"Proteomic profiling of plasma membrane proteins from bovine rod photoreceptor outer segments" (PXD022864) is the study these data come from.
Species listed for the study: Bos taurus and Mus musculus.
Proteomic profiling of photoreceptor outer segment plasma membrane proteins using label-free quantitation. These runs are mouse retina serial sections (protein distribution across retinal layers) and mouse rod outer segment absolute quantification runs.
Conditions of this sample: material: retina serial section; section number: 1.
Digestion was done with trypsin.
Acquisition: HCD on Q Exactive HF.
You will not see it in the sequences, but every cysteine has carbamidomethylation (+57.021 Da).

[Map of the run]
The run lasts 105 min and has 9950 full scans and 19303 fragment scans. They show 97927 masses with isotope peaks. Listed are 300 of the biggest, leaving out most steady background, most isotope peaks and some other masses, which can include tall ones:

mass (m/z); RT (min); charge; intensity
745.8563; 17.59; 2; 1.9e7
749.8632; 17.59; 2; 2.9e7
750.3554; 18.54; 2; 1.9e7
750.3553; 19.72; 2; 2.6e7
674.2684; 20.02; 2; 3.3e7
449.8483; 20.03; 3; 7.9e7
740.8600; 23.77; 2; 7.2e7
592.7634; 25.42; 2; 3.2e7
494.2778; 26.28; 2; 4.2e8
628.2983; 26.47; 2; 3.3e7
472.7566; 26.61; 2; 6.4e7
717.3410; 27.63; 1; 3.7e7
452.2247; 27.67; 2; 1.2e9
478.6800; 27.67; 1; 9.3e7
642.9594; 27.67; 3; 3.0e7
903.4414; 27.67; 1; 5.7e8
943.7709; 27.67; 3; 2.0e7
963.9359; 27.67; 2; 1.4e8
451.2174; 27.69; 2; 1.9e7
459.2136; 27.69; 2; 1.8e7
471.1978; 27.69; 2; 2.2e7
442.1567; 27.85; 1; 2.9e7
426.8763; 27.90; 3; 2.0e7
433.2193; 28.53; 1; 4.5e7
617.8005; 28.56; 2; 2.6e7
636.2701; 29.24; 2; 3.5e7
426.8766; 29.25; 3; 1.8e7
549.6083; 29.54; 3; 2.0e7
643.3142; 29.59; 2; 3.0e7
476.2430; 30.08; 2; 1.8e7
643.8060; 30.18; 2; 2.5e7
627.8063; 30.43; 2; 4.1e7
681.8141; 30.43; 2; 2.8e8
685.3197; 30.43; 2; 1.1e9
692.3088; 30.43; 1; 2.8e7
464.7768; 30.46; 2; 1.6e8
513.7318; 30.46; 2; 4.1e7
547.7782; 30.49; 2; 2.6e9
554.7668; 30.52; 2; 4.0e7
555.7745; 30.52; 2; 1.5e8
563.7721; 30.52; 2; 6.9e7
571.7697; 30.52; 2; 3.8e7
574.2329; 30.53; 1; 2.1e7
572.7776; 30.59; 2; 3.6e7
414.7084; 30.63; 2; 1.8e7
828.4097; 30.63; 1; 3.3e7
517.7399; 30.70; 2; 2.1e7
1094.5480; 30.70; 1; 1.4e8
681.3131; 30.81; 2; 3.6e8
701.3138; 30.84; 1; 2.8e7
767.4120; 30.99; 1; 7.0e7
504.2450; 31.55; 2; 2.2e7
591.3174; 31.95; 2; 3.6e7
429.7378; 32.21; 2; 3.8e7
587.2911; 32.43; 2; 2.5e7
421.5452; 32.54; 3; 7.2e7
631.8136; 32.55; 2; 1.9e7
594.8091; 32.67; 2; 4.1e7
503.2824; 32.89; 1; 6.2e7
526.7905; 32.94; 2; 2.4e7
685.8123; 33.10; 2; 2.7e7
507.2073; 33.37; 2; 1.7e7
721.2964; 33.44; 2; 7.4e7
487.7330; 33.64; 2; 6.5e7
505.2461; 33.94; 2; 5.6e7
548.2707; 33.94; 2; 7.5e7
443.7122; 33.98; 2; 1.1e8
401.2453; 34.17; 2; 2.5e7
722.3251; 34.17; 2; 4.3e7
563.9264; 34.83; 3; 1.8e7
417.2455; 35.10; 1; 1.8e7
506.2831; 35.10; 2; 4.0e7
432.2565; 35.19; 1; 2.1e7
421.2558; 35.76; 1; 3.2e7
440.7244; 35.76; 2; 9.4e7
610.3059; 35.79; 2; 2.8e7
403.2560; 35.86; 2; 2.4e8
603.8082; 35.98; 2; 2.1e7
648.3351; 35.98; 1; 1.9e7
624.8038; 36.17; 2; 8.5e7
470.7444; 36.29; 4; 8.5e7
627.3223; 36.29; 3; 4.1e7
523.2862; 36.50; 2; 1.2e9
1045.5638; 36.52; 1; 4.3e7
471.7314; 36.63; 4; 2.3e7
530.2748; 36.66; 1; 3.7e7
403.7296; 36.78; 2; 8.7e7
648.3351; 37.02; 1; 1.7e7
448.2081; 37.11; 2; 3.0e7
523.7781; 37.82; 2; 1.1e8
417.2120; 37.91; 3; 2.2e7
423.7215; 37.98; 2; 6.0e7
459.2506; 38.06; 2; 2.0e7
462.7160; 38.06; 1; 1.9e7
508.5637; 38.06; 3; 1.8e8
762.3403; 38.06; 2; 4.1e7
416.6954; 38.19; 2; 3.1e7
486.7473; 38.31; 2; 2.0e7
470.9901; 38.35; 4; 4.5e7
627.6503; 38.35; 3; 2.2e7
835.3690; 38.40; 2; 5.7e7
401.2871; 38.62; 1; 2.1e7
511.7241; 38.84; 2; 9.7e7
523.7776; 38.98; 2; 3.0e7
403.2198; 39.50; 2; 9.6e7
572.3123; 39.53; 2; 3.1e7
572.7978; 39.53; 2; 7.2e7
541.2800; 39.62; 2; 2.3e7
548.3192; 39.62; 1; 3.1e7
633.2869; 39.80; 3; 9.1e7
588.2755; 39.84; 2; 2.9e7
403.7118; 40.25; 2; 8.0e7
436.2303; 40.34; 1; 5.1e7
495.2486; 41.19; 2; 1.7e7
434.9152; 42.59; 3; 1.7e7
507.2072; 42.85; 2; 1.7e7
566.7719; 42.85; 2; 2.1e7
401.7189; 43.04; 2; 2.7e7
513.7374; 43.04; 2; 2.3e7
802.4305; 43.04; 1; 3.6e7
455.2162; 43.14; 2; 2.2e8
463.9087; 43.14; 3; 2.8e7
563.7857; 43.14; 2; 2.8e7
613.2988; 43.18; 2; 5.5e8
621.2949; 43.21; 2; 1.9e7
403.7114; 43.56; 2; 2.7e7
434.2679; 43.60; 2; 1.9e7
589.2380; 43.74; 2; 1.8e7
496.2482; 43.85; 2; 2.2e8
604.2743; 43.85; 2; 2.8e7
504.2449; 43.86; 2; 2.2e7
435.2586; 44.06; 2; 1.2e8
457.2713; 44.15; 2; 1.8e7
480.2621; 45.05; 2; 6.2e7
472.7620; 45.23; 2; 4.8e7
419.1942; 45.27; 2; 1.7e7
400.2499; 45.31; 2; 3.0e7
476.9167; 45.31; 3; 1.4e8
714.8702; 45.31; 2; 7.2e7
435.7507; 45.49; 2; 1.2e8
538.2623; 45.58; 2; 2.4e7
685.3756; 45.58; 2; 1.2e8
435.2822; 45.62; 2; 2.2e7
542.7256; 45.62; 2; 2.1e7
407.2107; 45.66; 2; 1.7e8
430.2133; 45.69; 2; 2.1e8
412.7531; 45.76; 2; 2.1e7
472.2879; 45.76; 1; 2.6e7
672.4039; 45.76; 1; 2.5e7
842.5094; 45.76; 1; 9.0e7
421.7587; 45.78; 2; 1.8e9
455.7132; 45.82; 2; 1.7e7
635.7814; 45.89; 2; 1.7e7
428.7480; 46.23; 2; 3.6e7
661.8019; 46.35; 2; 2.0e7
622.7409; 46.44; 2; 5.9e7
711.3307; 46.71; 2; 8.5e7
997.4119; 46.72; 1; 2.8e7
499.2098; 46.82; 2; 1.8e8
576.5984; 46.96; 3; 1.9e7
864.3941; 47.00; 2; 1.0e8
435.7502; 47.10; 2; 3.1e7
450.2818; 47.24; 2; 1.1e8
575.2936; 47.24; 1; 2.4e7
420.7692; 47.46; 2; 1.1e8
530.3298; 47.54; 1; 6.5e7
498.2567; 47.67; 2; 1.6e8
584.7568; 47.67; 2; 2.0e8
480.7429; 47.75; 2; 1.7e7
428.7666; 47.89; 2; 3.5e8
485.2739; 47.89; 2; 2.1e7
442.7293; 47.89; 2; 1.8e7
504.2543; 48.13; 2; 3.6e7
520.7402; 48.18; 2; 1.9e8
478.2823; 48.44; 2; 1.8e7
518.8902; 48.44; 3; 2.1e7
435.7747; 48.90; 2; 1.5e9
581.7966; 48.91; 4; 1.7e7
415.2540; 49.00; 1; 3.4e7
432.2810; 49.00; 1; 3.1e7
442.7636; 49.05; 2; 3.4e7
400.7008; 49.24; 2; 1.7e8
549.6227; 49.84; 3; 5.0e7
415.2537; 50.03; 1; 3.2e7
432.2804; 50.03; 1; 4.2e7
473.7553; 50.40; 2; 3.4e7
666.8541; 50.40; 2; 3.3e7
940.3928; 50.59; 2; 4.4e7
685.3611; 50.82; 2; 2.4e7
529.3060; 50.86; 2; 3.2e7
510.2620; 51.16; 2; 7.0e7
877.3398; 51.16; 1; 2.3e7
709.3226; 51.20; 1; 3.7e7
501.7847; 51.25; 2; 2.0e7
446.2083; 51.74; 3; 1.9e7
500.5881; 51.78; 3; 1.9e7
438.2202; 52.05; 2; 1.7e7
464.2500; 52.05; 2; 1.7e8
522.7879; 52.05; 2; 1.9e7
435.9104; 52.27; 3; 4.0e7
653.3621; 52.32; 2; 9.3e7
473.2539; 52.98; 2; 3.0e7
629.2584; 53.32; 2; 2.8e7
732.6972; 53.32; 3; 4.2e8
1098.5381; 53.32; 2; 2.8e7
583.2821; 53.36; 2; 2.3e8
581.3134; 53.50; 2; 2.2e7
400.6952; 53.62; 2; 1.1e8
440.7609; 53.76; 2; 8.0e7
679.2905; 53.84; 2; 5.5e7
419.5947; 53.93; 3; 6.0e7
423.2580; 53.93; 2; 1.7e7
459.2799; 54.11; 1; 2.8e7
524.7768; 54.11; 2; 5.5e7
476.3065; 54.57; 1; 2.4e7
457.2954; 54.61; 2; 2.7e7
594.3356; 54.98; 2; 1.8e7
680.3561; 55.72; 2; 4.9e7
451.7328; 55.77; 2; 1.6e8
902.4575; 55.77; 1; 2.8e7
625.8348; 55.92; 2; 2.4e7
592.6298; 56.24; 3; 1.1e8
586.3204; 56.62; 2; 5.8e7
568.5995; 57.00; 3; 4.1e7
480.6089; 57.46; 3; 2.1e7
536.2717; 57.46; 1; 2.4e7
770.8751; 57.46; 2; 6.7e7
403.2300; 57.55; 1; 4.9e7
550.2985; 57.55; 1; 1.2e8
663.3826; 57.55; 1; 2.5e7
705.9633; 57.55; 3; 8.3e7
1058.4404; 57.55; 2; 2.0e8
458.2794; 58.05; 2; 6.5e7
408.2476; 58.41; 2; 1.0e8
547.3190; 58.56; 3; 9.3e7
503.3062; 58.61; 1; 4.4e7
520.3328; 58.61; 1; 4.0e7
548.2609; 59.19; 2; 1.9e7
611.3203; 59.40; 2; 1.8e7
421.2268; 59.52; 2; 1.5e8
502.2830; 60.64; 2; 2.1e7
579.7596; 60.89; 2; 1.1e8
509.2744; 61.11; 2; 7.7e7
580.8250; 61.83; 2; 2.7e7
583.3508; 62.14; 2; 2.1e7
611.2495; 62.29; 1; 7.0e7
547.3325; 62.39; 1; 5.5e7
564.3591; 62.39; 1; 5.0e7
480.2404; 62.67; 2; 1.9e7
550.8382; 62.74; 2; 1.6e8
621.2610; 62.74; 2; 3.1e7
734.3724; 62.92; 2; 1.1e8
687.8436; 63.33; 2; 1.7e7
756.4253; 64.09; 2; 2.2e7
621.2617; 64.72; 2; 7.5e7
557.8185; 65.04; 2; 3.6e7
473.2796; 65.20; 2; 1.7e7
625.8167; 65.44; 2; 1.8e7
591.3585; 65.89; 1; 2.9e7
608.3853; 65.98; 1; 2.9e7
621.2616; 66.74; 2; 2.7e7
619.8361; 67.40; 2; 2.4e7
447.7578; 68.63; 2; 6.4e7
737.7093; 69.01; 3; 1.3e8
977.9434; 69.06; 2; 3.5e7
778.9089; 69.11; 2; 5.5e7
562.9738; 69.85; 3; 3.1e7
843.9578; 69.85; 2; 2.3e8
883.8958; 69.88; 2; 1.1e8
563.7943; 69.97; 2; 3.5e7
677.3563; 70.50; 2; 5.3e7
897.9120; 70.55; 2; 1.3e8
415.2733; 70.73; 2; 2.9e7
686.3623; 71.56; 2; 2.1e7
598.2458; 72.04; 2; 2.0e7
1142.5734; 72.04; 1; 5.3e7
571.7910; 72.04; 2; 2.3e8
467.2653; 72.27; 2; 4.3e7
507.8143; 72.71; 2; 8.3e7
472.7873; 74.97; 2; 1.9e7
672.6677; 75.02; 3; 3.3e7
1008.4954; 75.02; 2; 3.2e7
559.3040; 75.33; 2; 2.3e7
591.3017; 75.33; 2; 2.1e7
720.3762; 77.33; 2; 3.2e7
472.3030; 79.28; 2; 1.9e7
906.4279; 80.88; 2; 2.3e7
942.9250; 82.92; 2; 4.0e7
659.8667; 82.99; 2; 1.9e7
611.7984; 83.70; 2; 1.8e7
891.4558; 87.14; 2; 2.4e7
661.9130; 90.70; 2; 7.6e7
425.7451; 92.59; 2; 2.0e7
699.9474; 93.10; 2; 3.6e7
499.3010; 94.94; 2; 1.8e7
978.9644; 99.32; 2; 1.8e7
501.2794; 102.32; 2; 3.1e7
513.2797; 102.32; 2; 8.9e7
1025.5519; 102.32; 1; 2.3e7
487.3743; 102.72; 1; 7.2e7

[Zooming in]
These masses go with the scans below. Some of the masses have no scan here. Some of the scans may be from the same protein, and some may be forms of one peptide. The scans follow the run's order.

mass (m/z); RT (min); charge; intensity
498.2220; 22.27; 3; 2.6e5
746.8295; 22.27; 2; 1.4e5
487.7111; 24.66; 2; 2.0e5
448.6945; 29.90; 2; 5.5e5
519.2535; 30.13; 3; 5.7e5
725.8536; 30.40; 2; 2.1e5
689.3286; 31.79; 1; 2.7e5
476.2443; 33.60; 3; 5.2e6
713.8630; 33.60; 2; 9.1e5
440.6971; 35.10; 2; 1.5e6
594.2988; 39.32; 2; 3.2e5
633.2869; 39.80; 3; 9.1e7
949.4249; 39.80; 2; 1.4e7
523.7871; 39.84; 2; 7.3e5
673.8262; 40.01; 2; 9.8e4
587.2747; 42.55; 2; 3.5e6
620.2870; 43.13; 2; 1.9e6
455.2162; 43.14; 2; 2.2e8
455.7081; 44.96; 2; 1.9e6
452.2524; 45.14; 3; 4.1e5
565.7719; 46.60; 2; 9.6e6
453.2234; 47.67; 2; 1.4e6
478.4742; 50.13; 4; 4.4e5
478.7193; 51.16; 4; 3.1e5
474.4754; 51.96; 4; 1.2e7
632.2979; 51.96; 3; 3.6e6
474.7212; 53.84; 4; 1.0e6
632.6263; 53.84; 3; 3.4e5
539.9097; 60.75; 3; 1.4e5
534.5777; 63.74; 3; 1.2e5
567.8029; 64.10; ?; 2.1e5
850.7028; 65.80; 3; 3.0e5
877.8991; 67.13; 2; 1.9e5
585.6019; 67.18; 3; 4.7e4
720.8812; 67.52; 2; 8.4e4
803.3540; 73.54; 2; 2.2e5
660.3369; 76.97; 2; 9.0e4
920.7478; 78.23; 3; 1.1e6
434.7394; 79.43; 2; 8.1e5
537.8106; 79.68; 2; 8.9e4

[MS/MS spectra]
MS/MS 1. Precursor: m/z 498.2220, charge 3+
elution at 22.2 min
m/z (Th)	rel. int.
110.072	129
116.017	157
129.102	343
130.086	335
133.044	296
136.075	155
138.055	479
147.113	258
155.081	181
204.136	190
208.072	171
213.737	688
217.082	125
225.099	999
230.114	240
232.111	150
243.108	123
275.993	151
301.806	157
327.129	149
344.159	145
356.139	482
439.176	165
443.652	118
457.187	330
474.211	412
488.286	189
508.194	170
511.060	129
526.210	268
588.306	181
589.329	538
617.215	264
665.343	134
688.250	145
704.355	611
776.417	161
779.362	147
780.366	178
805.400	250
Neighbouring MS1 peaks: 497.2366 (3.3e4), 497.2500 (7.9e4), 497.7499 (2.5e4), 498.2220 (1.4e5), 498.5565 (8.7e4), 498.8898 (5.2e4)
Interpretation: SHMTCATDTQNVK
Chance of being right: 99%
Other contenders: none
Matched peaks: 147.113 [y1], 488.286 [y4], 589.329 [y5], 704.355 [y6], 805.400 [y7], 225.099 [b2], 356.139 [b3], 457.187 [b4], 617.215 [b5], 688.250 [b6], 129.102 [y1-H2O], 130.086 [y1-NH3], 439.176 [b4-H2O], 217.082 [int. TD], 230.114 [int. TQ], 243.108 [int. QN], 344.159 [int. TQN], 110.072 [H immonium], 133.044 [C(cam) immonium]

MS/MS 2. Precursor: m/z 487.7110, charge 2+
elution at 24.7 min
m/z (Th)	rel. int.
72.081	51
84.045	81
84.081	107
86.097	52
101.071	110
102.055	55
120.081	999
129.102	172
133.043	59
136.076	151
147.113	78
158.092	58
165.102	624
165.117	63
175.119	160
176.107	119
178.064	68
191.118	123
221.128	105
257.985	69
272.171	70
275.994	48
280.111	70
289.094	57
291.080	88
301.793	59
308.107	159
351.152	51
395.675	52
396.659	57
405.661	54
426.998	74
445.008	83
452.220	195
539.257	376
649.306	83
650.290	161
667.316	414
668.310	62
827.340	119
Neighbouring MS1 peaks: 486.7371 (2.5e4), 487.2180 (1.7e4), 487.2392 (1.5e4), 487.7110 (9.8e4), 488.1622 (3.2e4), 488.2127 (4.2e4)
Interpretation: FCQSGGYR
Chance of being right: 95%
Other contenders: none
Matched peaks: 175.119 [y1], 539.257 [y5], 667.316 [y6], 827.340 [y7], 308.107 [b2], 158.092 [y1-NH3], 649.306 [y6-H2O], 650.290 [y6-NH3], 405.661 [y7-NH3 2+], 280.111 [a2], 289.094 [int. CQ], 84.045 [Q-NH3 immonium], 101.071 [Q immonium], 120.081 [F immonium], 133.043 [C(cam) immonium], 136.076 [Y immonium]

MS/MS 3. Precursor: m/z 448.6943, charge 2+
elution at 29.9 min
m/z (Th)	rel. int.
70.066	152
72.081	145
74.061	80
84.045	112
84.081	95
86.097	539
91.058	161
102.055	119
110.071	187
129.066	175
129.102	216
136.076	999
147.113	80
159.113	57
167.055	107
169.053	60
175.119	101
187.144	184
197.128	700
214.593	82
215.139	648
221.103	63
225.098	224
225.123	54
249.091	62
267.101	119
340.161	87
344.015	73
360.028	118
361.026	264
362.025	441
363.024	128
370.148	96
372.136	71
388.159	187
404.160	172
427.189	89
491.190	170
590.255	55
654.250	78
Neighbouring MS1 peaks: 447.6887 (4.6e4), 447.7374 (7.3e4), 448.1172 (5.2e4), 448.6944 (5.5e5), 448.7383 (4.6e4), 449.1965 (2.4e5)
Interpretation: EIYSHM(+15.99)T
Chance of being right: 85%
Other contenders: none
Matched peaks: 267.101 [y2], 404.160 [y3], 491.190 [y4], 654.250 [y5], 249.091 [y2-H2O], 340.161 [y3-CH4SO], 590.255 [y5-CH4SO], 225.123 [b2-H2O], 102.055 [a1], 215.139 [a2], 225.098 [int. SH], 370.148 [int. YSH-H2O], 372.136 [int. SHM(+15.99)], 388.159 [int. YSH], 74.061 [T immonium], 84.045 [E-H2O immonium], 86.097 [L/I immonium], 110.071 [H immonium], 136.076 [Y immonium]

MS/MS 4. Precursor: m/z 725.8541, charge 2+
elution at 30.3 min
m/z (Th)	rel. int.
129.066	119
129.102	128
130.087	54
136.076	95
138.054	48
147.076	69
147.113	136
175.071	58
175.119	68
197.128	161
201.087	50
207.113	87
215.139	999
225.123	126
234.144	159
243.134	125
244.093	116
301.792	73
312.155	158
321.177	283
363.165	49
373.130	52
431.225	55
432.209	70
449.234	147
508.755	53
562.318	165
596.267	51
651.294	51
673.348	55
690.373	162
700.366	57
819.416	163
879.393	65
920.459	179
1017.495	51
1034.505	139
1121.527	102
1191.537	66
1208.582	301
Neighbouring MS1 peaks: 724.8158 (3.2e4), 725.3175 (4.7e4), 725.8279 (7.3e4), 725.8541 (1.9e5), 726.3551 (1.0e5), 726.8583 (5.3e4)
Interpretation: EISSNTEQLQSSK
Chance of being right: 99%
Other contenders: none
Matched peaks: 147.113 [y1], 234.144 [y2], 321.177 [y3], 449.234 [y4], 562.318 [y5], 690.373 [y6], 819.416 [y7], 920.459 [y8], 1034.505 [y9], 1121.527 [y10], 1208.582 [y11], 243.134 [b2], 129.102 [y1-H2O], 130.087 [y1-NH3], 431.225 [y4-H2O], 432.209 [y4-NH3], 673.348 [y6-NH3], 1017.495 [y9-NH3], 508.755 [y9-H2O 2+], 1191.537 [y11-NH3], 596.267 [y11-NH3 2+], 225.123 [b2-H2O], 312.155 [b3-H2O], 215.139 [a2], 147.076 [int. SS-CO], 175.071 [int. SS]

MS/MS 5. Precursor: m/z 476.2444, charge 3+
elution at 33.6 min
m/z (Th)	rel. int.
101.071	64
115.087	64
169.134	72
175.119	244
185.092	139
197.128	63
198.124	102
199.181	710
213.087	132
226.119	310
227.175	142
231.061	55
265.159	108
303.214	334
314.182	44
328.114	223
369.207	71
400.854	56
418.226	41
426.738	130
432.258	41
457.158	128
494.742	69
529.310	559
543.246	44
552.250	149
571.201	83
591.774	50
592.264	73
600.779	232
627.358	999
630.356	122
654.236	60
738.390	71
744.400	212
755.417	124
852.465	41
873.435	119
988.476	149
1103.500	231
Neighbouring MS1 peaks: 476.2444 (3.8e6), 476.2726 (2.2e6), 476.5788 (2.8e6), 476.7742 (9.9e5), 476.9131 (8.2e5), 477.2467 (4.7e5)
Interpretation: LLPDDENTPEKR
Chance of being right: 99%
Other contenders: none
Matched peaks: 175.119 [y1], 303.214 [y2], 432.258 [y3], 529.310 [y4], 265.159 [y4 2+], 630.356 [y5], 744.400 [y6], 873.435 [y7], 988.476 [y8], 494.742 [y8 2+], 1103.500 [y9], 552.250 [y9 2+], 600.779 [y10 2+], 400.854 [y10 3+], 227.175 [b2], 543.246 [y9-H2O 2+], 591.774 [y10-H2O 2+], 592.264 [y10-NH3 2+], 199.181 [a2], 185.092 [int. PD-CO], 213.087 [int. PD], 231.061 [int. DD], 328.114 [int. PDD], 457.158 [int. PDDE], 571.201 [int. PDDEN]

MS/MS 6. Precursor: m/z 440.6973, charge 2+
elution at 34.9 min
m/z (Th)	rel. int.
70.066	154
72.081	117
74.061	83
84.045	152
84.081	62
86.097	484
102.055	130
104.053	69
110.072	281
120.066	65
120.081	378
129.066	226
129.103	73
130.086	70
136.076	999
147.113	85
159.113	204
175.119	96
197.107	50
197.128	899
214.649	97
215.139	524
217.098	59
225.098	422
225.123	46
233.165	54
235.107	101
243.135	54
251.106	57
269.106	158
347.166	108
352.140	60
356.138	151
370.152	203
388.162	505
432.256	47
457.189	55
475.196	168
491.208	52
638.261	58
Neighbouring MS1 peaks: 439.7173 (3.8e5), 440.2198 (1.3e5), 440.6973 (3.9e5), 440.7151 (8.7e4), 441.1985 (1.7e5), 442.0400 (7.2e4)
Against scan 3, this peptide measures about 15.99 Da lighter. Moved by the same mass: scan 3's y2 to 251.106, y3 to 388.162, y4 to 475.196, y5 to 638.261.
Interpretation: EIYSHMT
Chance of being right: 98%
Other contenders: none
Matched peaks: 120.066 [y1], 251.106 [y2], 388.162 [y3], 475.196 [y4], 638.261 [y5], 243.135 [b2], 370.152 [y3-H2O], 457.189 [y4-H2O], 225.123 [b2-H2O], 102.055 [a1], 215.139 [a2], 225.098 [int. SH], 269.106 [int. HM], 356.138 [int. SHM], 74.061 [T immonium], 84.045 [E-H2O immonium], 86.097 [L/I immonium], 104.053 [M immonium], 110.072 [H immonium], 136.076 [Y immonium]

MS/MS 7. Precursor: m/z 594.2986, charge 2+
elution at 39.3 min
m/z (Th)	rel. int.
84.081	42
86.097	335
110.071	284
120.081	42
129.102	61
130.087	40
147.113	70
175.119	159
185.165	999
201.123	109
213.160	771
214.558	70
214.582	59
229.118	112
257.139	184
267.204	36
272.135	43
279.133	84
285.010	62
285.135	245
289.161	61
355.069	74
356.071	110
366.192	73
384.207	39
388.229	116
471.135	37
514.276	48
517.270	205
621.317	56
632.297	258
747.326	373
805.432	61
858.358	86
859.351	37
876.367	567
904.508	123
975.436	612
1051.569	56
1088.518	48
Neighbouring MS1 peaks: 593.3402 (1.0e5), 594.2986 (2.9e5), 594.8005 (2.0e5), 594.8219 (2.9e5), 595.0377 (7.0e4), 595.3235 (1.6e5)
Interpretation: VLVEDDEVNR
Chance of being right: 99%
Other contenders: none
Matched peaks: 175.119 [y1], 289.161 [y2], 388.229 [y3], 517.270 [y4], 632.297 [y5], 747.326 [y6], 876.367 [y7], 975.436 [y8], 1088.518 [y9], 213.160 [b2], 272.135 [y2-NH3], 858.358 [y7-H2O], 185.165 [a2], 201.123 [int. VE-CO], 229.118 [int. VE], 86.097 [L/I immonium]

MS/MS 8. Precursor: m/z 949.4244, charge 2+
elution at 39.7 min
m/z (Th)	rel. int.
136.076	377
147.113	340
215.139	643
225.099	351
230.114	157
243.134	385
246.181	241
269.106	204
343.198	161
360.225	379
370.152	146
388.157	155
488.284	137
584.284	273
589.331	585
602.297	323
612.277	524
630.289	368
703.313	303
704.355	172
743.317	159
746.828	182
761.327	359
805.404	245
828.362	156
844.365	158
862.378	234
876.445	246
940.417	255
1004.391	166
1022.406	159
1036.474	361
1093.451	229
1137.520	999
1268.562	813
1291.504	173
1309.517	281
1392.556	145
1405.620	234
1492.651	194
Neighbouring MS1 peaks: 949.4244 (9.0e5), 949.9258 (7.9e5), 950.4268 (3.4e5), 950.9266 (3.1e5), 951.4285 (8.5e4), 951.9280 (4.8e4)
Against scan 1, this peptide measures about 405.19 Da heavier. Recurring here: that scan's y1, y4, y5, y6 and y7. Shifted by that mass: scan 1's b2 to 630.289 (b5 here), b3 to 761.327 (b6 here), b4 to 862.378 (b7 here), b5 to 1022.406 (b8 here), b6 to 1093.451 (b9 here).
Interpretation: EIYSHMTCATDTQNVK
Chance of being right: 99%
Other contenders: none
Matched peaks: 147.113 [y1], 246.181 [y2], 360.225 [y3], 488.284 [y4], 589.331 [y5], 704.355 [y6], 805.404 [y7], 876.445 [y8], 1036.474 [y9], 1137.520 [y10], 1268.562 [y11], 1405.620 [y12], 703.313 [y12 2+], 1492.651 [y13], 746.828 [y13 2+], 828.362 [y14 2+], 243.134 [b2], 630.289 [b5], 761.327 [b6], 862.378 [b7], 1022.406 [b8], 1093.451 [b9], 1309.517 [b11], 343.198 [y3-NH3], 612.277 [b5-H2O], 743.317 [b6-H2O], 844.365 [b7-H2O], 1004.391 [b8-H2O], 1291.504 [b11-H2O], 1392.556 [b12-H2O], 215.139 [a2], 602.297 [a5], 940.417 [precursor-H2O 2+], 225.099 [int. SH], 230.114 [int. TQ], 269.106 [int. HM], 370.152 [int. HMT], 136.076 [Y immonium]

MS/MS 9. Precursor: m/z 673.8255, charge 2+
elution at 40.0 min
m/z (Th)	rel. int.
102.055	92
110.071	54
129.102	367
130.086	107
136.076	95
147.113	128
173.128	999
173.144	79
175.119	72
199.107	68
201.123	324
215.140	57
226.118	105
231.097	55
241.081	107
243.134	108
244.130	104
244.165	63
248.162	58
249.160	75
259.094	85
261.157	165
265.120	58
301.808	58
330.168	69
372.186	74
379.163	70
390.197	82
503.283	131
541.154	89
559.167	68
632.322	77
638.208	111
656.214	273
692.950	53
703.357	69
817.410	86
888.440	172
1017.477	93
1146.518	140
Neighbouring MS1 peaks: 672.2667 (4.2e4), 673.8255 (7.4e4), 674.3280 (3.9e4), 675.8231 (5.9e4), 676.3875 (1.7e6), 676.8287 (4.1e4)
Interpretation: SLEEANAELENK
Chance of being right: 99%
Other contenders: none
Matched peaks: 147.113 [y1], 261.157 [y2], 390.197 [y3], 503.283 [y4], 632.322 [y5], 703.357 [y6], 817.410 [y7], 888.440 [y8], 1017.477 [y9], 1146.518 [y10], 201.123 [b2], 330.168 [b3], 129.102 [y1-H2O], 130.086 [y1-NH3], 244.130 [y2-NH3], 372.186 [y3-H2O], 173.128 [a2], 215.140 [int. LE-CO], 231.097 [int. EE-CO], 241.081 [int. EE-H2O], 243.134 [int. LE], 259.094 [int. EE], 102.055 [E immonium]

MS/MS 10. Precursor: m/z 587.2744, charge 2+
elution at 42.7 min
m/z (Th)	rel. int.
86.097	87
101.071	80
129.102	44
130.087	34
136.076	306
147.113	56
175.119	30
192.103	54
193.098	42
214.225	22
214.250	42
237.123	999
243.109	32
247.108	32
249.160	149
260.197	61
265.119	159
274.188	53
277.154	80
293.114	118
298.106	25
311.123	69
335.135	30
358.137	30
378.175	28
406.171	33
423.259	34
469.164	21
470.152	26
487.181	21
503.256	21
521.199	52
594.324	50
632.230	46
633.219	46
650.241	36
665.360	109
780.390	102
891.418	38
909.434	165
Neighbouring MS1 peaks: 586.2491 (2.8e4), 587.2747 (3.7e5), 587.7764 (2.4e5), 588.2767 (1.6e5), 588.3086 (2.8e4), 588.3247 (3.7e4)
Interpretation: TYEDAGNYIK
Chance of being right: 99%
Other contenders: none
Matched peaks: 147.113 [y1], 260.197 [y2], 423.259 [y3], 594.324 [y5], 665.360 [y6], 780.390 [y7], 909.434 [y8], 265.119 [b2], 129.102 [y1-H2O], 130.087 [y1-NH3], 891.418 [y8-H2O], 247.108 [b2-H2O], 237.123 [a2], 243.109 [int. AGN], 249.160 [int. YI-CO], 277.154 [int. YI], 293.114 [int. YE], 335.135 [int. GNY], 358.137 [int. DAGN], 406.171 [int. AGNY], 86.097 [L/I immonium], 136.076 [Y immonium]

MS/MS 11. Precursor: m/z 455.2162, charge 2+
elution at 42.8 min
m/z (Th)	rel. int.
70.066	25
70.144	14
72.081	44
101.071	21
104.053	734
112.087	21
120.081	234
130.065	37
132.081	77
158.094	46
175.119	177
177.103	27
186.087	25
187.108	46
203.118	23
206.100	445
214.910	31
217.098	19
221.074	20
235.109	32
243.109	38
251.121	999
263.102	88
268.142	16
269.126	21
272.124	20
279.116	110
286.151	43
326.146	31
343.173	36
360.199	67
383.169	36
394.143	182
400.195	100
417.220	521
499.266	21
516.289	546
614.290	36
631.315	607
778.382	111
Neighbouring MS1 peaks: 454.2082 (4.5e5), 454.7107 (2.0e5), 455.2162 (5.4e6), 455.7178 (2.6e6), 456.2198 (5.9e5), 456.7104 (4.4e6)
Interpretation: MFDVGGQR
Chance of being right: 99%
Other contenders: none
Matched peaks: 175.119 [y1], 360.199 [y3], 417.220 [y4], 516.289 [y5], 631.315 [y6], 778.382 [y7], 279.116 [b2], 394.143 [b3], 158.094 [y1-NH3], 286.151 [y2-NH3], 343.173 [y3-NH3], 400.195 [y4-NH3], 499.266 [y5-NH3], 614.290 [y6-NH3], 251.121 [a2], 186.087 [int. GQ], 235.109 [int. FD-CO], 243.109 [int. GGQ], 263.102 [int. FD], 272.124 [int. DVG], 72.081 [V immonium], 101.071 [Q immonium], 104.053 [M immonium], 112.087 [R-NH3 immonium], 120.081 [F immonium]

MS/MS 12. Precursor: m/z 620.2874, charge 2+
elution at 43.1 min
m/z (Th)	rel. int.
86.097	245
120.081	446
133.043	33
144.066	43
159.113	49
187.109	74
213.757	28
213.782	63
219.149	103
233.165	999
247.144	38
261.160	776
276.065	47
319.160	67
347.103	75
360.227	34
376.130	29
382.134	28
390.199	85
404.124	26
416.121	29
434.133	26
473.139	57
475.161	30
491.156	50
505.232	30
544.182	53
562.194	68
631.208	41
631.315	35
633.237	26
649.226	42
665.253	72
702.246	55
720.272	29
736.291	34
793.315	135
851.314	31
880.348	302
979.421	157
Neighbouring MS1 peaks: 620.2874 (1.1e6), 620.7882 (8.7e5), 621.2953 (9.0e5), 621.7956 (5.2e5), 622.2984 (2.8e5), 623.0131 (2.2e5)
Interpretation: not identified

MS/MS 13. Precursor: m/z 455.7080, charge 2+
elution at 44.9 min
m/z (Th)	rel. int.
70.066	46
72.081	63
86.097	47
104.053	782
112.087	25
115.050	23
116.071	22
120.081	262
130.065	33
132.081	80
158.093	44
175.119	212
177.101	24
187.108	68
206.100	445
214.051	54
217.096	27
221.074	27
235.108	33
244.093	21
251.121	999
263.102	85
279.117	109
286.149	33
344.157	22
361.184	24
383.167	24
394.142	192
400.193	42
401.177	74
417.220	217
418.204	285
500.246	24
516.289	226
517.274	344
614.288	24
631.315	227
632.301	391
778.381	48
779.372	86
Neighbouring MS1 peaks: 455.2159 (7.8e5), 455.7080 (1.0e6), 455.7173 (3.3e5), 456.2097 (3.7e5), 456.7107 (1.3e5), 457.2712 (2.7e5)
Compared with scan 11, the neutral mass is about 0.98 Da heavier. The peaks in common include scan 11's b2, b3 and y1. Shifted by that mass: scan 11's y3 to 361.184, y4 to 418.204, y5 to 517.274, y6 to 632.301, y7 to 779.372.
Interpretation: MFDVGGQ(+0.98)R
Chance of being right: 95%
Other contenders: none
Matched peaks: 175.119 [y1], 361.184 [y3], 418.204 [y4], 517.274 [y5], 632.301 [y6], 779.372 [y7], 279.117 [b2], 394.142 [b3], 158.093 [y1-NH3], 286.149 [y2-H2O], 344.157 [y3-NH3], 400.193 [y4-H2O], 401.177 [y4-NH3], 500.246 [y5-NH3], 614.288 [y6-H2O], 251.121 [a2], 115.050 [int. GG], 235.108 [int. FD-CO], 244.093 [int. GGQ(+0.98)], 263.102 [int. FD], 72.081 [V immonium], 104.053 [M immonium], 112.087 [R-NH3 immonium], 120.081 [F immonium]

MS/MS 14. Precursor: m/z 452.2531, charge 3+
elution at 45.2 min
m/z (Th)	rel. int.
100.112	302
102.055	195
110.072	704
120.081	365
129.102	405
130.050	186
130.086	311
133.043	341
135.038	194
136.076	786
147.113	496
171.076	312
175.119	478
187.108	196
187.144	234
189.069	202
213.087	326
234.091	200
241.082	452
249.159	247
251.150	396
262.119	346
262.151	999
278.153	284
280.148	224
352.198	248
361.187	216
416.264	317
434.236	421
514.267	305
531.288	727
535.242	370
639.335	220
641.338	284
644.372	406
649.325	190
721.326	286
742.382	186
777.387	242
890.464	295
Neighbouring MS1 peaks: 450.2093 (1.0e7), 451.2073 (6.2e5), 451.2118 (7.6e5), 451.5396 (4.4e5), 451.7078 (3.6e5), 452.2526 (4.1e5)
Interpretation: LTLHLQNTSTAR
Chance of being right: 99%
Other contenders: none
Matched peaks: 175.119 [y1], 434.236 [y4], 649.325 [y6], 777.387 [y7], 890.464 [y8], 514.267 [y9 2+], 187.144 [a2], 352.198 [int. TLH], 110.072 [H immonium]

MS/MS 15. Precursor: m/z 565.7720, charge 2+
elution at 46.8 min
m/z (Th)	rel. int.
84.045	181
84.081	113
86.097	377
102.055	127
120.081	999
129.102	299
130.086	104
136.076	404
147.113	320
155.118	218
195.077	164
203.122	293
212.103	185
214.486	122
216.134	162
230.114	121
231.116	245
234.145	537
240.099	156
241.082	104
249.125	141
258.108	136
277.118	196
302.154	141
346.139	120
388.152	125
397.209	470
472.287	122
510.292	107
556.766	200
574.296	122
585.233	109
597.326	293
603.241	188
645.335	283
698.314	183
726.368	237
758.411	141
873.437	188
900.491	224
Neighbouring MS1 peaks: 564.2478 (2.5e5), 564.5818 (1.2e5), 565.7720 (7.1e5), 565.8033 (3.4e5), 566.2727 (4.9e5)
Interpretation: QEFESIYSK
Chance of being right: 99%
Other contenders: none
Matched peaks: 147.113 [y1], 234.145 [y2], 397.209 [y3], 510.292 [y4], 597.326 [y5], 726.368 [y6], 873.437 [y7], 258.108 [b2], 129.102 [y1-H2O], 130.086 [y1-NH3], 216.134 [y2-H2O], 240.099 [b2-H2O], 241.082 [b2-NH3], 388.152 [b3-NH3], 603.241 [b5-H2O], 230.114 [a2], 556.766 [precursor-H2O 2+], 249.125 [int. EF-CO], 277.118 [int. EF], 84.045 [E-H2O immonium], 84.081 [K-NH3 immonium], 86.097 [L/I immonium], 102.055 [E immonium], 120.081 [F immonium], 136.076 [Y immonium]

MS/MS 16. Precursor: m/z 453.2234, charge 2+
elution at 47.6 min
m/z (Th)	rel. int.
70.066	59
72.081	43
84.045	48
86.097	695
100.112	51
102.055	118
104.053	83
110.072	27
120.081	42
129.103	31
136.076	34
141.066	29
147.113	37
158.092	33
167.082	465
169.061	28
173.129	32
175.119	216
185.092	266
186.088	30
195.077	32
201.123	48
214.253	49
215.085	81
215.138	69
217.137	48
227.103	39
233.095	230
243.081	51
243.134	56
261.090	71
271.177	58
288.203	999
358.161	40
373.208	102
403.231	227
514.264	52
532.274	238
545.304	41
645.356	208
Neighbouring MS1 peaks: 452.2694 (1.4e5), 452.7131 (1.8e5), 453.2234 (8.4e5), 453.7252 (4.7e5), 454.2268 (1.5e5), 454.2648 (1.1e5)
Interpretation: EMLEDIR
Chance of being right: 99%
Other contenders: none
Matched peaks: 175.119 [y1], 288.203 [y2], 403.231 [y3], 532.274 [y4], 645.356 [y5], 261.090 [b2], 158.092 [y1-NH3], 271.177 [y2-NH3], 514.264 [y4-H2O], 243.081 [b2-H2O], 102.055 [a1], 233.095 [a2], 215.138 [int. LE-CO], 243.134 [int. LE], 358.161 [int. LED], 84.045 [E-H2O immonium], 86.097 [L/I immonium], 104.053 [M immonium]

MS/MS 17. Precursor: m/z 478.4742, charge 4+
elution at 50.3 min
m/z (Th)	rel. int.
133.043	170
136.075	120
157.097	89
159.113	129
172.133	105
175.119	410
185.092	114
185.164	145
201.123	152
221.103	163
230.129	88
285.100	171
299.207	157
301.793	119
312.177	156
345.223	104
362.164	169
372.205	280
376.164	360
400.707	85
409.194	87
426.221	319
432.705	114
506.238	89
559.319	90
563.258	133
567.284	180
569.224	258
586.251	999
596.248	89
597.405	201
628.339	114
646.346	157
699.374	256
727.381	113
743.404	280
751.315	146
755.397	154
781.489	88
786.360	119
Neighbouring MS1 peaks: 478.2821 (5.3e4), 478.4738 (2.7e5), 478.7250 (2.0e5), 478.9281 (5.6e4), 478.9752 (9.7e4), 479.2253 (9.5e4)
Interpretation: M(+15.99)HESLHLFNSICNHR
Chance of being right: 99%
Other contenders: none
Matched peaks: 175.119 [y1], 312.177 [y2], 426.221 [y3], 586.251 [y4], 786.360 [y6], 285.100 [b2], 751.315 [b6], 376.164 [b6 2+], 432.705 [b7 2+], 506.238 [b8 2+], 563.258 [b9 2+], 409.194 [y3-NH3], 569.224 [y4-NH3], 221.103 [b2-CH4SO], 596.248 [b5-H2O], 201.123 [int. SL], 133.043 [C(cam) immonium]

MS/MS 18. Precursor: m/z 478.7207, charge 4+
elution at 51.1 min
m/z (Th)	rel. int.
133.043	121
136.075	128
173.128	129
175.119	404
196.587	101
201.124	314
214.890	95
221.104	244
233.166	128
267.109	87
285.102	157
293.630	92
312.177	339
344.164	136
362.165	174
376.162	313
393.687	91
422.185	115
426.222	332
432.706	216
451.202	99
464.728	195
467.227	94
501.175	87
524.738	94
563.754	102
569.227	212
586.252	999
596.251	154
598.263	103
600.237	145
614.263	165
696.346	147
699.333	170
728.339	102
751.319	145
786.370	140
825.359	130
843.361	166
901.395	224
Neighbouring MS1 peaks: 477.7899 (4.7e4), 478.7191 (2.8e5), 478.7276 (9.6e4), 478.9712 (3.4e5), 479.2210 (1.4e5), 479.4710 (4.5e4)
Compared with scan 17, this peptide measures about 0.99 Da heavier. The peaks in common include that scan's b6, b6 2+, b7 2+, y1, y2, y3, y4 and y6. Shifted by that mass, divided by the ion's charge: scan 17's b9 2+ to 563.754.
Interpretation: M(+15.99)HESLHLFN(+0.98)SICNHR
Chance of being right: 95%
Other contenders: none
Matched peaks: 175.119 [y1], 312.177 [y2], 426.222 [y3], 586.252 [y4], 293.630 [y4 2+], 699.333 [y5], 786.370 [y6], 393.687 [y6 2+], 901.395 [y7], 451.202 [y7 2+], 524.738 [y8 2+], 285.102 [b2], 501.175 [b4], 614.263 [b5], 751.319 [b6], 376.162 [b6 2+], 432.706 [b7 2+], 563.754 [b9 2+], 569.227 [y4-NH3], 221.104 [b2-CH4SO], 596.251 [b5-H2O], 598.263 [b10-H2O 2+], 173.128 [int. SL-CO], 201.124 [int. SL], 267.109 [int. HE], 467.227 [int. HESL], 133.043 [C(cam) immonium]

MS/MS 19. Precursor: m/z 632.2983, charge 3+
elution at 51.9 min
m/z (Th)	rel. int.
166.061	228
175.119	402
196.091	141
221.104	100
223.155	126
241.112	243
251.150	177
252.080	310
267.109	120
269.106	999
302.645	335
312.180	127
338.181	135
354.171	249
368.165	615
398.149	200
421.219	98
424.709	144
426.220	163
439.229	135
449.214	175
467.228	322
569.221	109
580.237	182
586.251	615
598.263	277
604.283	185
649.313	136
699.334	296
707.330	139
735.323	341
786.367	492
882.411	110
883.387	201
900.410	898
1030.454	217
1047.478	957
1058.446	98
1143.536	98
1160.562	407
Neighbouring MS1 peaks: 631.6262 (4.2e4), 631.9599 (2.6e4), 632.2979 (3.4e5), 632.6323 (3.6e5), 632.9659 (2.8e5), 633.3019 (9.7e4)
Compared with scan 17, this peptide measures about 15.99 Da lighter. Shared peaks include scan 17's y1, y2, y3, y4 and y6. Shifted by that mass, divided by the ion's charge: scan 17's b2 to 269.106, b6 to 735.323, b6 2+ to 368.165, b7 2+ to 424.709.
Interpretation: MHESLHLFNSICNHR
Chance of being right: 99%
Other contenders: none
Matched peaks: 175.119 [y1], 312.180 [y2], 426.220 [y3], 586.251 [y4], 699.334 [y5], 786.367 [y6], 900.410 [y7], 1047.478 [y8], 1160.562 [y9], 649.313 [y10 2+], 269.106 [b2], 398.149 [b3], 598.263 [b5], 735.323 [b6], 368.165 [b6 2+], 424.709 [b7 2+], 569.221 [y4-NH3], 883.387 [y7-NH3], 1030.454 [y8-NH3], 1143.536 [y9-NH3], 241.112 [a2], 707.330 [a6], 223.155 [int. LH-CO], 251.150 [int. LH], 267.109 [int. HE], 338.181 [int. SLH], 467.228 [int. HESL]

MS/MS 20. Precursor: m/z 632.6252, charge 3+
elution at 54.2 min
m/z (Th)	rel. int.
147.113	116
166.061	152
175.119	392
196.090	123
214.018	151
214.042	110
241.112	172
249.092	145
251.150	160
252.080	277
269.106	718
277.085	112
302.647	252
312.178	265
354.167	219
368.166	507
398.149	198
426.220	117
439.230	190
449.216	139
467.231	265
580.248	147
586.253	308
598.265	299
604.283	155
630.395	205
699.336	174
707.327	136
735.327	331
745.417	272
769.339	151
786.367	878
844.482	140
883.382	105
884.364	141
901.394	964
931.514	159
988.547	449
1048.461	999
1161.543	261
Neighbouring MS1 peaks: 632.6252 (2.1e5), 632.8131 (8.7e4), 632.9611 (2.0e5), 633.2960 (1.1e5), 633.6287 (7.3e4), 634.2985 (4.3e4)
Relative to scan 19, this peptide measures about 0.98 Da heavier. The peaks in common include scan 19's b6, b6 2+, y1, y2, y3, y4, y5 and y6. Shifted by that mass: that scan's y7 to 901.394, y8 to 1048.461, y9 to 1161.543.
Interpretation: MHESLHLFN(+0.98)SICNHR
Chance of being right: 99%
Other contenders: none
Matched peaks: 175.119 [y1], 312.178 [y2], 426.220 [y3], 586.253 [y4], 699.336 [y5], 786.367 [y6], 901.394 [y7], 1048.461 [y8], 1161.543 [y9], 269.106 [b2], 398.149 [b3], 598.265 [b5], 735.327 [b6], 368.166 [b6 2+], 769.339 [y6-NH3], 883.382 [y7-H2O], 884.364 [y7-NH3], 241.112 [a2], 707.327 [a6], 251.150 [int. LH]

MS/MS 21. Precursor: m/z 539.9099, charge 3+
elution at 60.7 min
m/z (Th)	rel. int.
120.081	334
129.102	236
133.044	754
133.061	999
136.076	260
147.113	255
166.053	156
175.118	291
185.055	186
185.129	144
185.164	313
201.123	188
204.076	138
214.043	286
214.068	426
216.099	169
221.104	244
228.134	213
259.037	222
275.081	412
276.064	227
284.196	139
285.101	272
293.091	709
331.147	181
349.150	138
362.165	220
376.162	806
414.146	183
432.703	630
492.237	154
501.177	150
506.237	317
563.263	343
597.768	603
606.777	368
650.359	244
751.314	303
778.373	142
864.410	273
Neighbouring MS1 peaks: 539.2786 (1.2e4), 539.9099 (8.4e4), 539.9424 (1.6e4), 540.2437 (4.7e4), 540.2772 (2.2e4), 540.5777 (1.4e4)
Against scan 17, the neutral mass is about 293.16 Da lighter. Shared peaks include scan 17's b2, b6, b6 2+, b7 2+, b8 2+ and b9 2+. Moved by the same mass: scan 17's y3 to 133.061 (y1 here), y4 to 293.091 (y2 here).
Interpretation: M(+15.99)HESLHLFNSICN
Chance of being right: 95%
Other contenders: MH(+15.99)ESLHLFNSICN, probability 5%
Matched peaks, assuming the first: 133.061 [y1], 293.091 [y2], 285.101 [b2], 414.146 [b3], 501.177 [b4], 751.314 [b6], 376.162 [b6 2+], 864.410 [b7], 432.703 [b7 2+], 506.237 [b8 2+], 563.263 [b9 2+], 606.777 [b10 2+], 275.081 [y2-H2O], 276.064 [y2-NH3], 221.104 [b2-CH4SO], 597.768 [b10-H2O 2+], 201.123 [int. SL], 349.150 [int. FNS], 120.081 [F immonium], 133.044 [C(cam) immonium]

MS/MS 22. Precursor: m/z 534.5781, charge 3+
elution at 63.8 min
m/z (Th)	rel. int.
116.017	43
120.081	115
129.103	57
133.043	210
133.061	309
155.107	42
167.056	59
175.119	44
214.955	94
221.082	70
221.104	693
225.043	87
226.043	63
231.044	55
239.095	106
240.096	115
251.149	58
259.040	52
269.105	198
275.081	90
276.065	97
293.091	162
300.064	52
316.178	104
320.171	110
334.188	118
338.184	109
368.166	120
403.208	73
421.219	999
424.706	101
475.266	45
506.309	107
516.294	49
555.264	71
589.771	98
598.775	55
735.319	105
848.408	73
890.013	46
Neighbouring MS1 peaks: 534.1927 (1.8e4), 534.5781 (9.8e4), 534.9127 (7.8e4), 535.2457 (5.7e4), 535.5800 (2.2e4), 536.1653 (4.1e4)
Relative to scan 21, this peptide measures about 16.00 Da lighter. Recurring here: scan 21's y1 and y2. Moved by the same mass, divided by the ion's charge: scan 21's b2 to 269.105, b6 to 735.319, b6 2+ to 368.166, b7 to 848.408, b7 2+ to 424.706.
Interpretation: MHESLHLFNSICN
Chance of being right: 99%
Other contenders: none
Matched peaks: 133.061 [y1], 293.091 [y2], 269.105 [b2], 735.319 [b6], 368.166 [b6 2+], 848.408 [b7], 424.706 [b7 2+], 555.264 [b9 2+], 598.775 [b10 2+], 275.081 [y2-H2O], 276.065 [y2-NH3], 589.771 [b10-H2O 2+], 320.171 [int. SLH-H2O], 338.184 [int. SLH], 120.081 [F immonium], 133.043 [C(cam) immonium]

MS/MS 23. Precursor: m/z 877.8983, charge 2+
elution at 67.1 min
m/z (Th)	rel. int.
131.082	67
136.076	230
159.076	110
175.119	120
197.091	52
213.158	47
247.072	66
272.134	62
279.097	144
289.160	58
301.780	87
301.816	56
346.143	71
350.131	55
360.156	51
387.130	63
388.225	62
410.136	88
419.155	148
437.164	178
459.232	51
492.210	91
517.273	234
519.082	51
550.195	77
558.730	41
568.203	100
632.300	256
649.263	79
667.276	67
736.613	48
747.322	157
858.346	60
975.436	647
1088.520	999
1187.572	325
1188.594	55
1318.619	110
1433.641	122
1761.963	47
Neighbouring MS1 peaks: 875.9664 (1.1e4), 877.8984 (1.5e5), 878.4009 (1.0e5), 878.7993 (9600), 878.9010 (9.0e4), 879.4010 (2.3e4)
Against scan 7, this peptide measures about 567.20 Da heavier. Shared peaks include that scan's y1, y2, y3, y4, y5, y6, y8 and y9.
Interpretation: SAYDMVLVEDDEVNR
Chance of being right: 99%
Other contenders: none
Matched peaks: 175.119 [y1], 289.160 [y2], 388.225 [y3], 517.273 [y4], 632.300 [y5], 747.322 [y6], 975.436 [y8], 1088.520 [y9], 1187.572 [y10], 1318.619 [y11], 1433.641 [y12], 159.076 [b2], 437.164 [b4], 568.203 [b5], 667.276 [b6], 272.134 [y2-NH3], 858.346 [y7-H2O], 419.155 [b4-H2O], 550.195 [b5-H2O], 649.263 [b6-H2O], 131.082 [a2], 213.158 [int. VL], 247.072 [int. DM], 279.097 [int. YD], 346.143 [int. DMV], 350.131 [int. AYD], 410.136 [int. YDM], 136.076 [Y immonium]

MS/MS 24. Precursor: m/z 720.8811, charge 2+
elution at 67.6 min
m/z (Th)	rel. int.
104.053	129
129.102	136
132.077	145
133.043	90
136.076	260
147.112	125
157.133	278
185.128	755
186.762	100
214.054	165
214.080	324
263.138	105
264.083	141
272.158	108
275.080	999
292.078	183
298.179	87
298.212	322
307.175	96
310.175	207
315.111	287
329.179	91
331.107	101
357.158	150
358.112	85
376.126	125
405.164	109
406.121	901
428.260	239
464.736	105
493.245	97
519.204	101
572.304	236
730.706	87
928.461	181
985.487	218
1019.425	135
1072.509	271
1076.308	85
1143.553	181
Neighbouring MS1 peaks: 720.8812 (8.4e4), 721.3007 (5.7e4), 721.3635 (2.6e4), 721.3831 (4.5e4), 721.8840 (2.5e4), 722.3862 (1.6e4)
Interpretation: LALASGPCVYVYK
Chance of being right: 90%
Other contenders: LAIASGPCVYVYK, probability 10%
Matched peaks, assuming the first: 147.112 [y1], 310.175 [y2], 572.304 [y4], 928.461 [y7], 464.736 [y7 2+], 985.487 [y8], 493.245 [y8 2+], 1072.509 [y9], 1143.553 [y10], 185.128 [b2], 298.212 [b3], 129.102 [y1-H2O], 157.133 [a2], 272.158 [int. LAS], 315.111 [int. GPC], 357.158 [int. PCV], 133.043 [C(cam) immonium], 136.076 [Y immonium]

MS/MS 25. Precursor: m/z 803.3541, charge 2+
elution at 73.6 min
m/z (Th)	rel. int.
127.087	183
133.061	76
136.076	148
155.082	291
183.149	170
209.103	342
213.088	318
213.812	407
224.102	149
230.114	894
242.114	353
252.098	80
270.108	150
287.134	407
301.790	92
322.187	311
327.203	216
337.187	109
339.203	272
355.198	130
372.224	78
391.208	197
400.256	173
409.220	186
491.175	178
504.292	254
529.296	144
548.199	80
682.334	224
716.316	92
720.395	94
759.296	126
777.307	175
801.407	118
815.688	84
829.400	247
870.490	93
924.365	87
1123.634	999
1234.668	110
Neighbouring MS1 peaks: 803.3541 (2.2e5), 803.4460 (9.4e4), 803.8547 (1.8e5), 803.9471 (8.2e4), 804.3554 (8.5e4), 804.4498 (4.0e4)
Interpretation: AHLSICFPDYDGPN
Chance of being right: 99%
Other contenders: none
Matched peaks: 133.061 [y1], 230.114 [y2], 287.134 [y3], 777.307 [y7], 209.103 [b2], 322.187 [b3], 409.220 [b4], 682.334 [b6], 829.400 [b7], 213.088 [y2-NH3], 270.108 [y3-NH3], 548.199 [y5-NH3], 759.296 [y7-H2O], 391.208 [b4-H2O], 504.292 [b5-H2O], 801.407 [a7], 127.087 [int. GP-CO], 155.082 [int. GP], 491.175 [int. PDYD], 136.076 [Y immonium]

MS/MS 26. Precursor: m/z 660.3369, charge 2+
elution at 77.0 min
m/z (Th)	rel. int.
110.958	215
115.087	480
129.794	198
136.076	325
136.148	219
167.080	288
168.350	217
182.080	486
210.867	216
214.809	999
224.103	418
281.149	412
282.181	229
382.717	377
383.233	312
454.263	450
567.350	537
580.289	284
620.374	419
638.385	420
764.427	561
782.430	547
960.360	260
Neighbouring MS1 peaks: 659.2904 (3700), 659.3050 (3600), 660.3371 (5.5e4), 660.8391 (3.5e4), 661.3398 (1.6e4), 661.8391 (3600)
Interpretation: TPALALASGPCVY
Chance of being right: 90%
Other contenders: TPALAIASGPCVY, probability 10%
Matched peaks, assuming the first: 182.080 [y1], 281.149 [y2], 383.233 [b4], 454.263 [b5], 567.350 [b6], 638.385 [b7], 782.430 [b9], 620.374 [b7-H2O], 764.427 [b9-H2O], 282.181 [int. PAL], 136.076 [Y immonium]

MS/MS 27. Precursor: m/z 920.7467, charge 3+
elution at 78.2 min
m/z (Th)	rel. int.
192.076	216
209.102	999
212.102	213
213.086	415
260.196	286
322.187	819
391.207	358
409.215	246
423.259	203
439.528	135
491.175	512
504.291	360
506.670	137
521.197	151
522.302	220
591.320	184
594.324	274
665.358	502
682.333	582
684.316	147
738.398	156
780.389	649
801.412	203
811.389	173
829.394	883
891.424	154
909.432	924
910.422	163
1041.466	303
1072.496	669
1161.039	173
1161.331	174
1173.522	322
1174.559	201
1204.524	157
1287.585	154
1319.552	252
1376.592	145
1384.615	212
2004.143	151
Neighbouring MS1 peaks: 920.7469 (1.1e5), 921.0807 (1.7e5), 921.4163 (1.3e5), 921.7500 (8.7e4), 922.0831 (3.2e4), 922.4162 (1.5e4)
Against scan 25, this peptide measures about 1154.52 Da heavier. The peaks in common include scan 25's b2, b3, b4, b6 and b7. Moved by the same mass: scan 25's y1 to 1287.585 (y11 here), y2 to 1384.615 (y12 here).
Interpretation: AHLSICFPDYDGPNTYEDAGNYIK
Chance of being right: 99%
Other contenders: none
Matched peaks: 260.196 [y2], 423.259 [y3], 594.324 [y5], 665.358 [y6], 780.389 [y7], 909.432 [y8], 1072.496 [y9], 1173.522 [y10], 1287.585 [y11], 1384.615 [y12], 209.102 [b2], 322.187 [b3], 409.215 [b4], 522.302 [b5], 682.333 [b6], 829.394 [b7], 1041.466 [b9], 1204.524 [b10], 1319.552 [b11], 1376.592 [b12], 891.424 [y8-H2O], 684.316 [y12-NH3 2+], 391.207 [b4-H2O], 504.291 [b5-H2O], 811.389 [b7-H2O], 212.102 [int. PN], 213.086 [int. PD], 491.175 [int. PDYD]

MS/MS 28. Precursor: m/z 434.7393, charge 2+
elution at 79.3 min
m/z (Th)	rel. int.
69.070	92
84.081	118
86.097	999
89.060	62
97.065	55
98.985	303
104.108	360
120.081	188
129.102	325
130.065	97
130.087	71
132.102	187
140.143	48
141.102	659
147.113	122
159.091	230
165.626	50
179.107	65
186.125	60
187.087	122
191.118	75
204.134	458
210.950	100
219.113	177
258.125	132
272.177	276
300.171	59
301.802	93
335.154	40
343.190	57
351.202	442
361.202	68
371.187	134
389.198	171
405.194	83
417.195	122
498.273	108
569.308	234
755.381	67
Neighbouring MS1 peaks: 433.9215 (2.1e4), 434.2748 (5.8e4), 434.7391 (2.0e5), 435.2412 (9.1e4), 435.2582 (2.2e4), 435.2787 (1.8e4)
Interpretation: IWAFFGK
Chance of being right: 99%
Other contenders: none
Matched peaks: 147.113 [y1], 204.134 [y2], 351.202 [y3], 498.273 [y4], 569.308 [y5], 755.381 [y6], 300.171 [b2], 129.102 [y1-H2O], 130.087 [y1-NH3], 186.125 [y2-H2O], 272.177 [a2], 191.118 [int. AF-CO], 219.113 [int. AF], 258.125 [int. WA], 405.194 [int. WAF], 84.081 [K-NH3 immonium], 86.097 [L/I immonium], 120.081 [F immonium], 159.091 [W immonium]

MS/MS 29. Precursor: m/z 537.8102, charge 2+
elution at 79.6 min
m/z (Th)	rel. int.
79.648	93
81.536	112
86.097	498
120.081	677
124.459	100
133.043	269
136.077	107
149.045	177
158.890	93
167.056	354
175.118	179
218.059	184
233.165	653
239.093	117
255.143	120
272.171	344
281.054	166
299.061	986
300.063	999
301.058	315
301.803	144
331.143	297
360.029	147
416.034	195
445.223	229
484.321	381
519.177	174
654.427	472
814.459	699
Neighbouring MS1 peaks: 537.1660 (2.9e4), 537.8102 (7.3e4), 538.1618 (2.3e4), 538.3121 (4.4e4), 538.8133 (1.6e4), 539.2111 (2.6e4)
Interpretation: FLCGLLVPR
Chance of being right: 99%
Other contenders: none
Matched peaks: 175.118 [y1], 272.171 [y2], 484.321 [y4], 654.427 [y6], 814.459 [y7], 255.143 [y2-NH3], 233.165 [a2], 218.059 [int. CG], 331.143 [int. LCG], 86.097 [L/I immonium], 120.081 [F immonium], 133.043 [C(cam) immonium]

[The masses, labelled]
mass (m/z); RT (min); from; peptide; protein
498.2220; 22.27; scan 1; SHMTCATDTQNVK; Gnat1 (or a close relative)
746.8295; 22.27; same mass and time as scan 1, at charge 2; SHMTCATDTQNVK; Gnat1 (or a close relative)
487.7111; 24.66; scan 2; FCQSGGYR; Mfrp
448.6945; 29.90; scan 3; EIYSHM(+15.99)T; Gnat1 (or a close relative)
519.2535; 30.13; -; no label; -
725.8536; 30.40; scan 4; EISSNTEQLQSSK; Krt12 (or a close relative), a contaminant
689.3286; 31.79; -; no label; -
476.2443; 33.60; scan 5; LLPDDENTPEKR; Rcvrn
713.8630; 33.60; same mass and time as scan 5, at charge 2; LLPDDENTPEKR; Rcvrn
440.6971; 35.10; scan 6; EIYSHMT; Gnat1 (or a close relative)
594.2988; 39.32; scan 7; VLVEDDEVNR; Gnat1 (or a close relative)
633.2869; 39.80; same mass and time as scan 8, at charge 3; EIYSHMTCATDTQNVK; Gnat1 (or a close relative)
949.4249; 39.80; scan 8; EIYSHMTCATDTQNVK; Gnat1 (or a close relative)
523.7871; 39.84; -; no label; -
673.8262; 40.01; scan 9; SLEEANAELENK; Krt12 (or a close relative), a contaminant
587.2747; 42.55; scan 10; TYEDAGNYIK; Gnat1
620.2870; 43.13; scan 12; no label; -
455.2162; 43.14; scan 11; MFDVGGQR; Gnat1 (or a close relative)
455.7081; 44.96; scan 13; MFDVGGQ(+0.98)R; Gnat1 (or a close relative)
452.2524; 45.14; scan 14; LTLHLQNTSTAR; Bbs1
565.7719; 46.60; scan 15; QEFESIYSK; Rcvrn
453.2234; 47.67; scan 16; EMLEDIR; Bbs1
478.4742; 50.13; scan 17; M(+15.99)HESLHLFNSICNHR; Gnat1
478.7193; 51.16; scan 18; M(+15.99)HESLHLFN(+0.98)SICNHR; Gnat1
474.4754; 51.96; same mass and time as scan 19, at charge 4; MHESLHLFNSICNHR; Gnat1
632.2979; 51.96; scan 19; MHESLHLFNSICNHR; Gnat1
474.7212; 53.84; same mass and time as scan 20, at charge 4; MHESLHLFN(+0.98)SICNHR; Gnat1
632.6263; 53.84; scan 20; MHESLHLFN(+0.98)SICNHR; Gnat1
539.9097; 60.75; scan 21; M(+15.99)HESLHLFNSICN (site uncertain); Gnat1 (or a close relative)
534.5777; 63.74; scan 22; MHESLHLFNSICN; Gnat1 (or a close relative)
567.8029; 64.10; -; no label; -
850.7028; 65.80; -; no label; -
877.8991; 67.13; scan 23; SAYDMVLVEDDEVNR; Gnat1 (or a close relative)
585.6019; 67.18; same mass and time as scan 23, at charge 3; SAYDMVLVEDDEVNR; Gnat1 (or a close relative)
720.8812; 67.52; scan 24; LALASGPCVYVYK; Bbs1
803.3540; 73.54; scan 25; AHLSICFPDYDGPN; Gnat1
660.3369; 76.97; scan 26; TPALALASGPCVY; Bbs1
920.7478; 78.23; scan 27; AHLSICFPDYDGPNTYEDAGNYIK; Gnat1
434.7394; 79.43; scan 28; IWAFFGK; Rcvrn
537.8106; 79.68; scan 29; FLCGLLVPR; Mfrp

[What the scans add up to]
- Scans 1, 3, 6, 7, 8, 10, 11, 13, 17, 18, 19, 20, 21, 22, 23, 25 and 27: 11 peptides of Guanine nucleotide-binding protein G(t) subunit alpha-1 (Gnat1, P20612). These scans cover residues 194-201, 224-253, 277-300 and 314-329 of its 350 residues. 7 of the peptides could also come from a close relative.
- Scans 2 and 29: 2 peptides of Membrane frizzled-related protein (Mfrp, Q8K480). These scans cover residues 432-439 and 524-532 of its 584 residues.
- Scans 4 and 9: 2 peptides of Keratin, type I cytoskeletal 12 (Krt12, Q64291), a common contaminant. These scans cover residues 139-150 and 323-335 of its 487 residues.
- Scans 5, 15 and 28: 3 peptides of Recoverin (Rcvrn, P34057). These scans cover residues 47-55, 140-151 and 155-161 of its 202 residues.
- Scans 14, 16, 24 and 26: 4 peptides of BBSome complex member BBS1 (Bbs1, Q3V3N7). These scans cover residues 101-116, 154-160 and 501-512 of its 593 residues.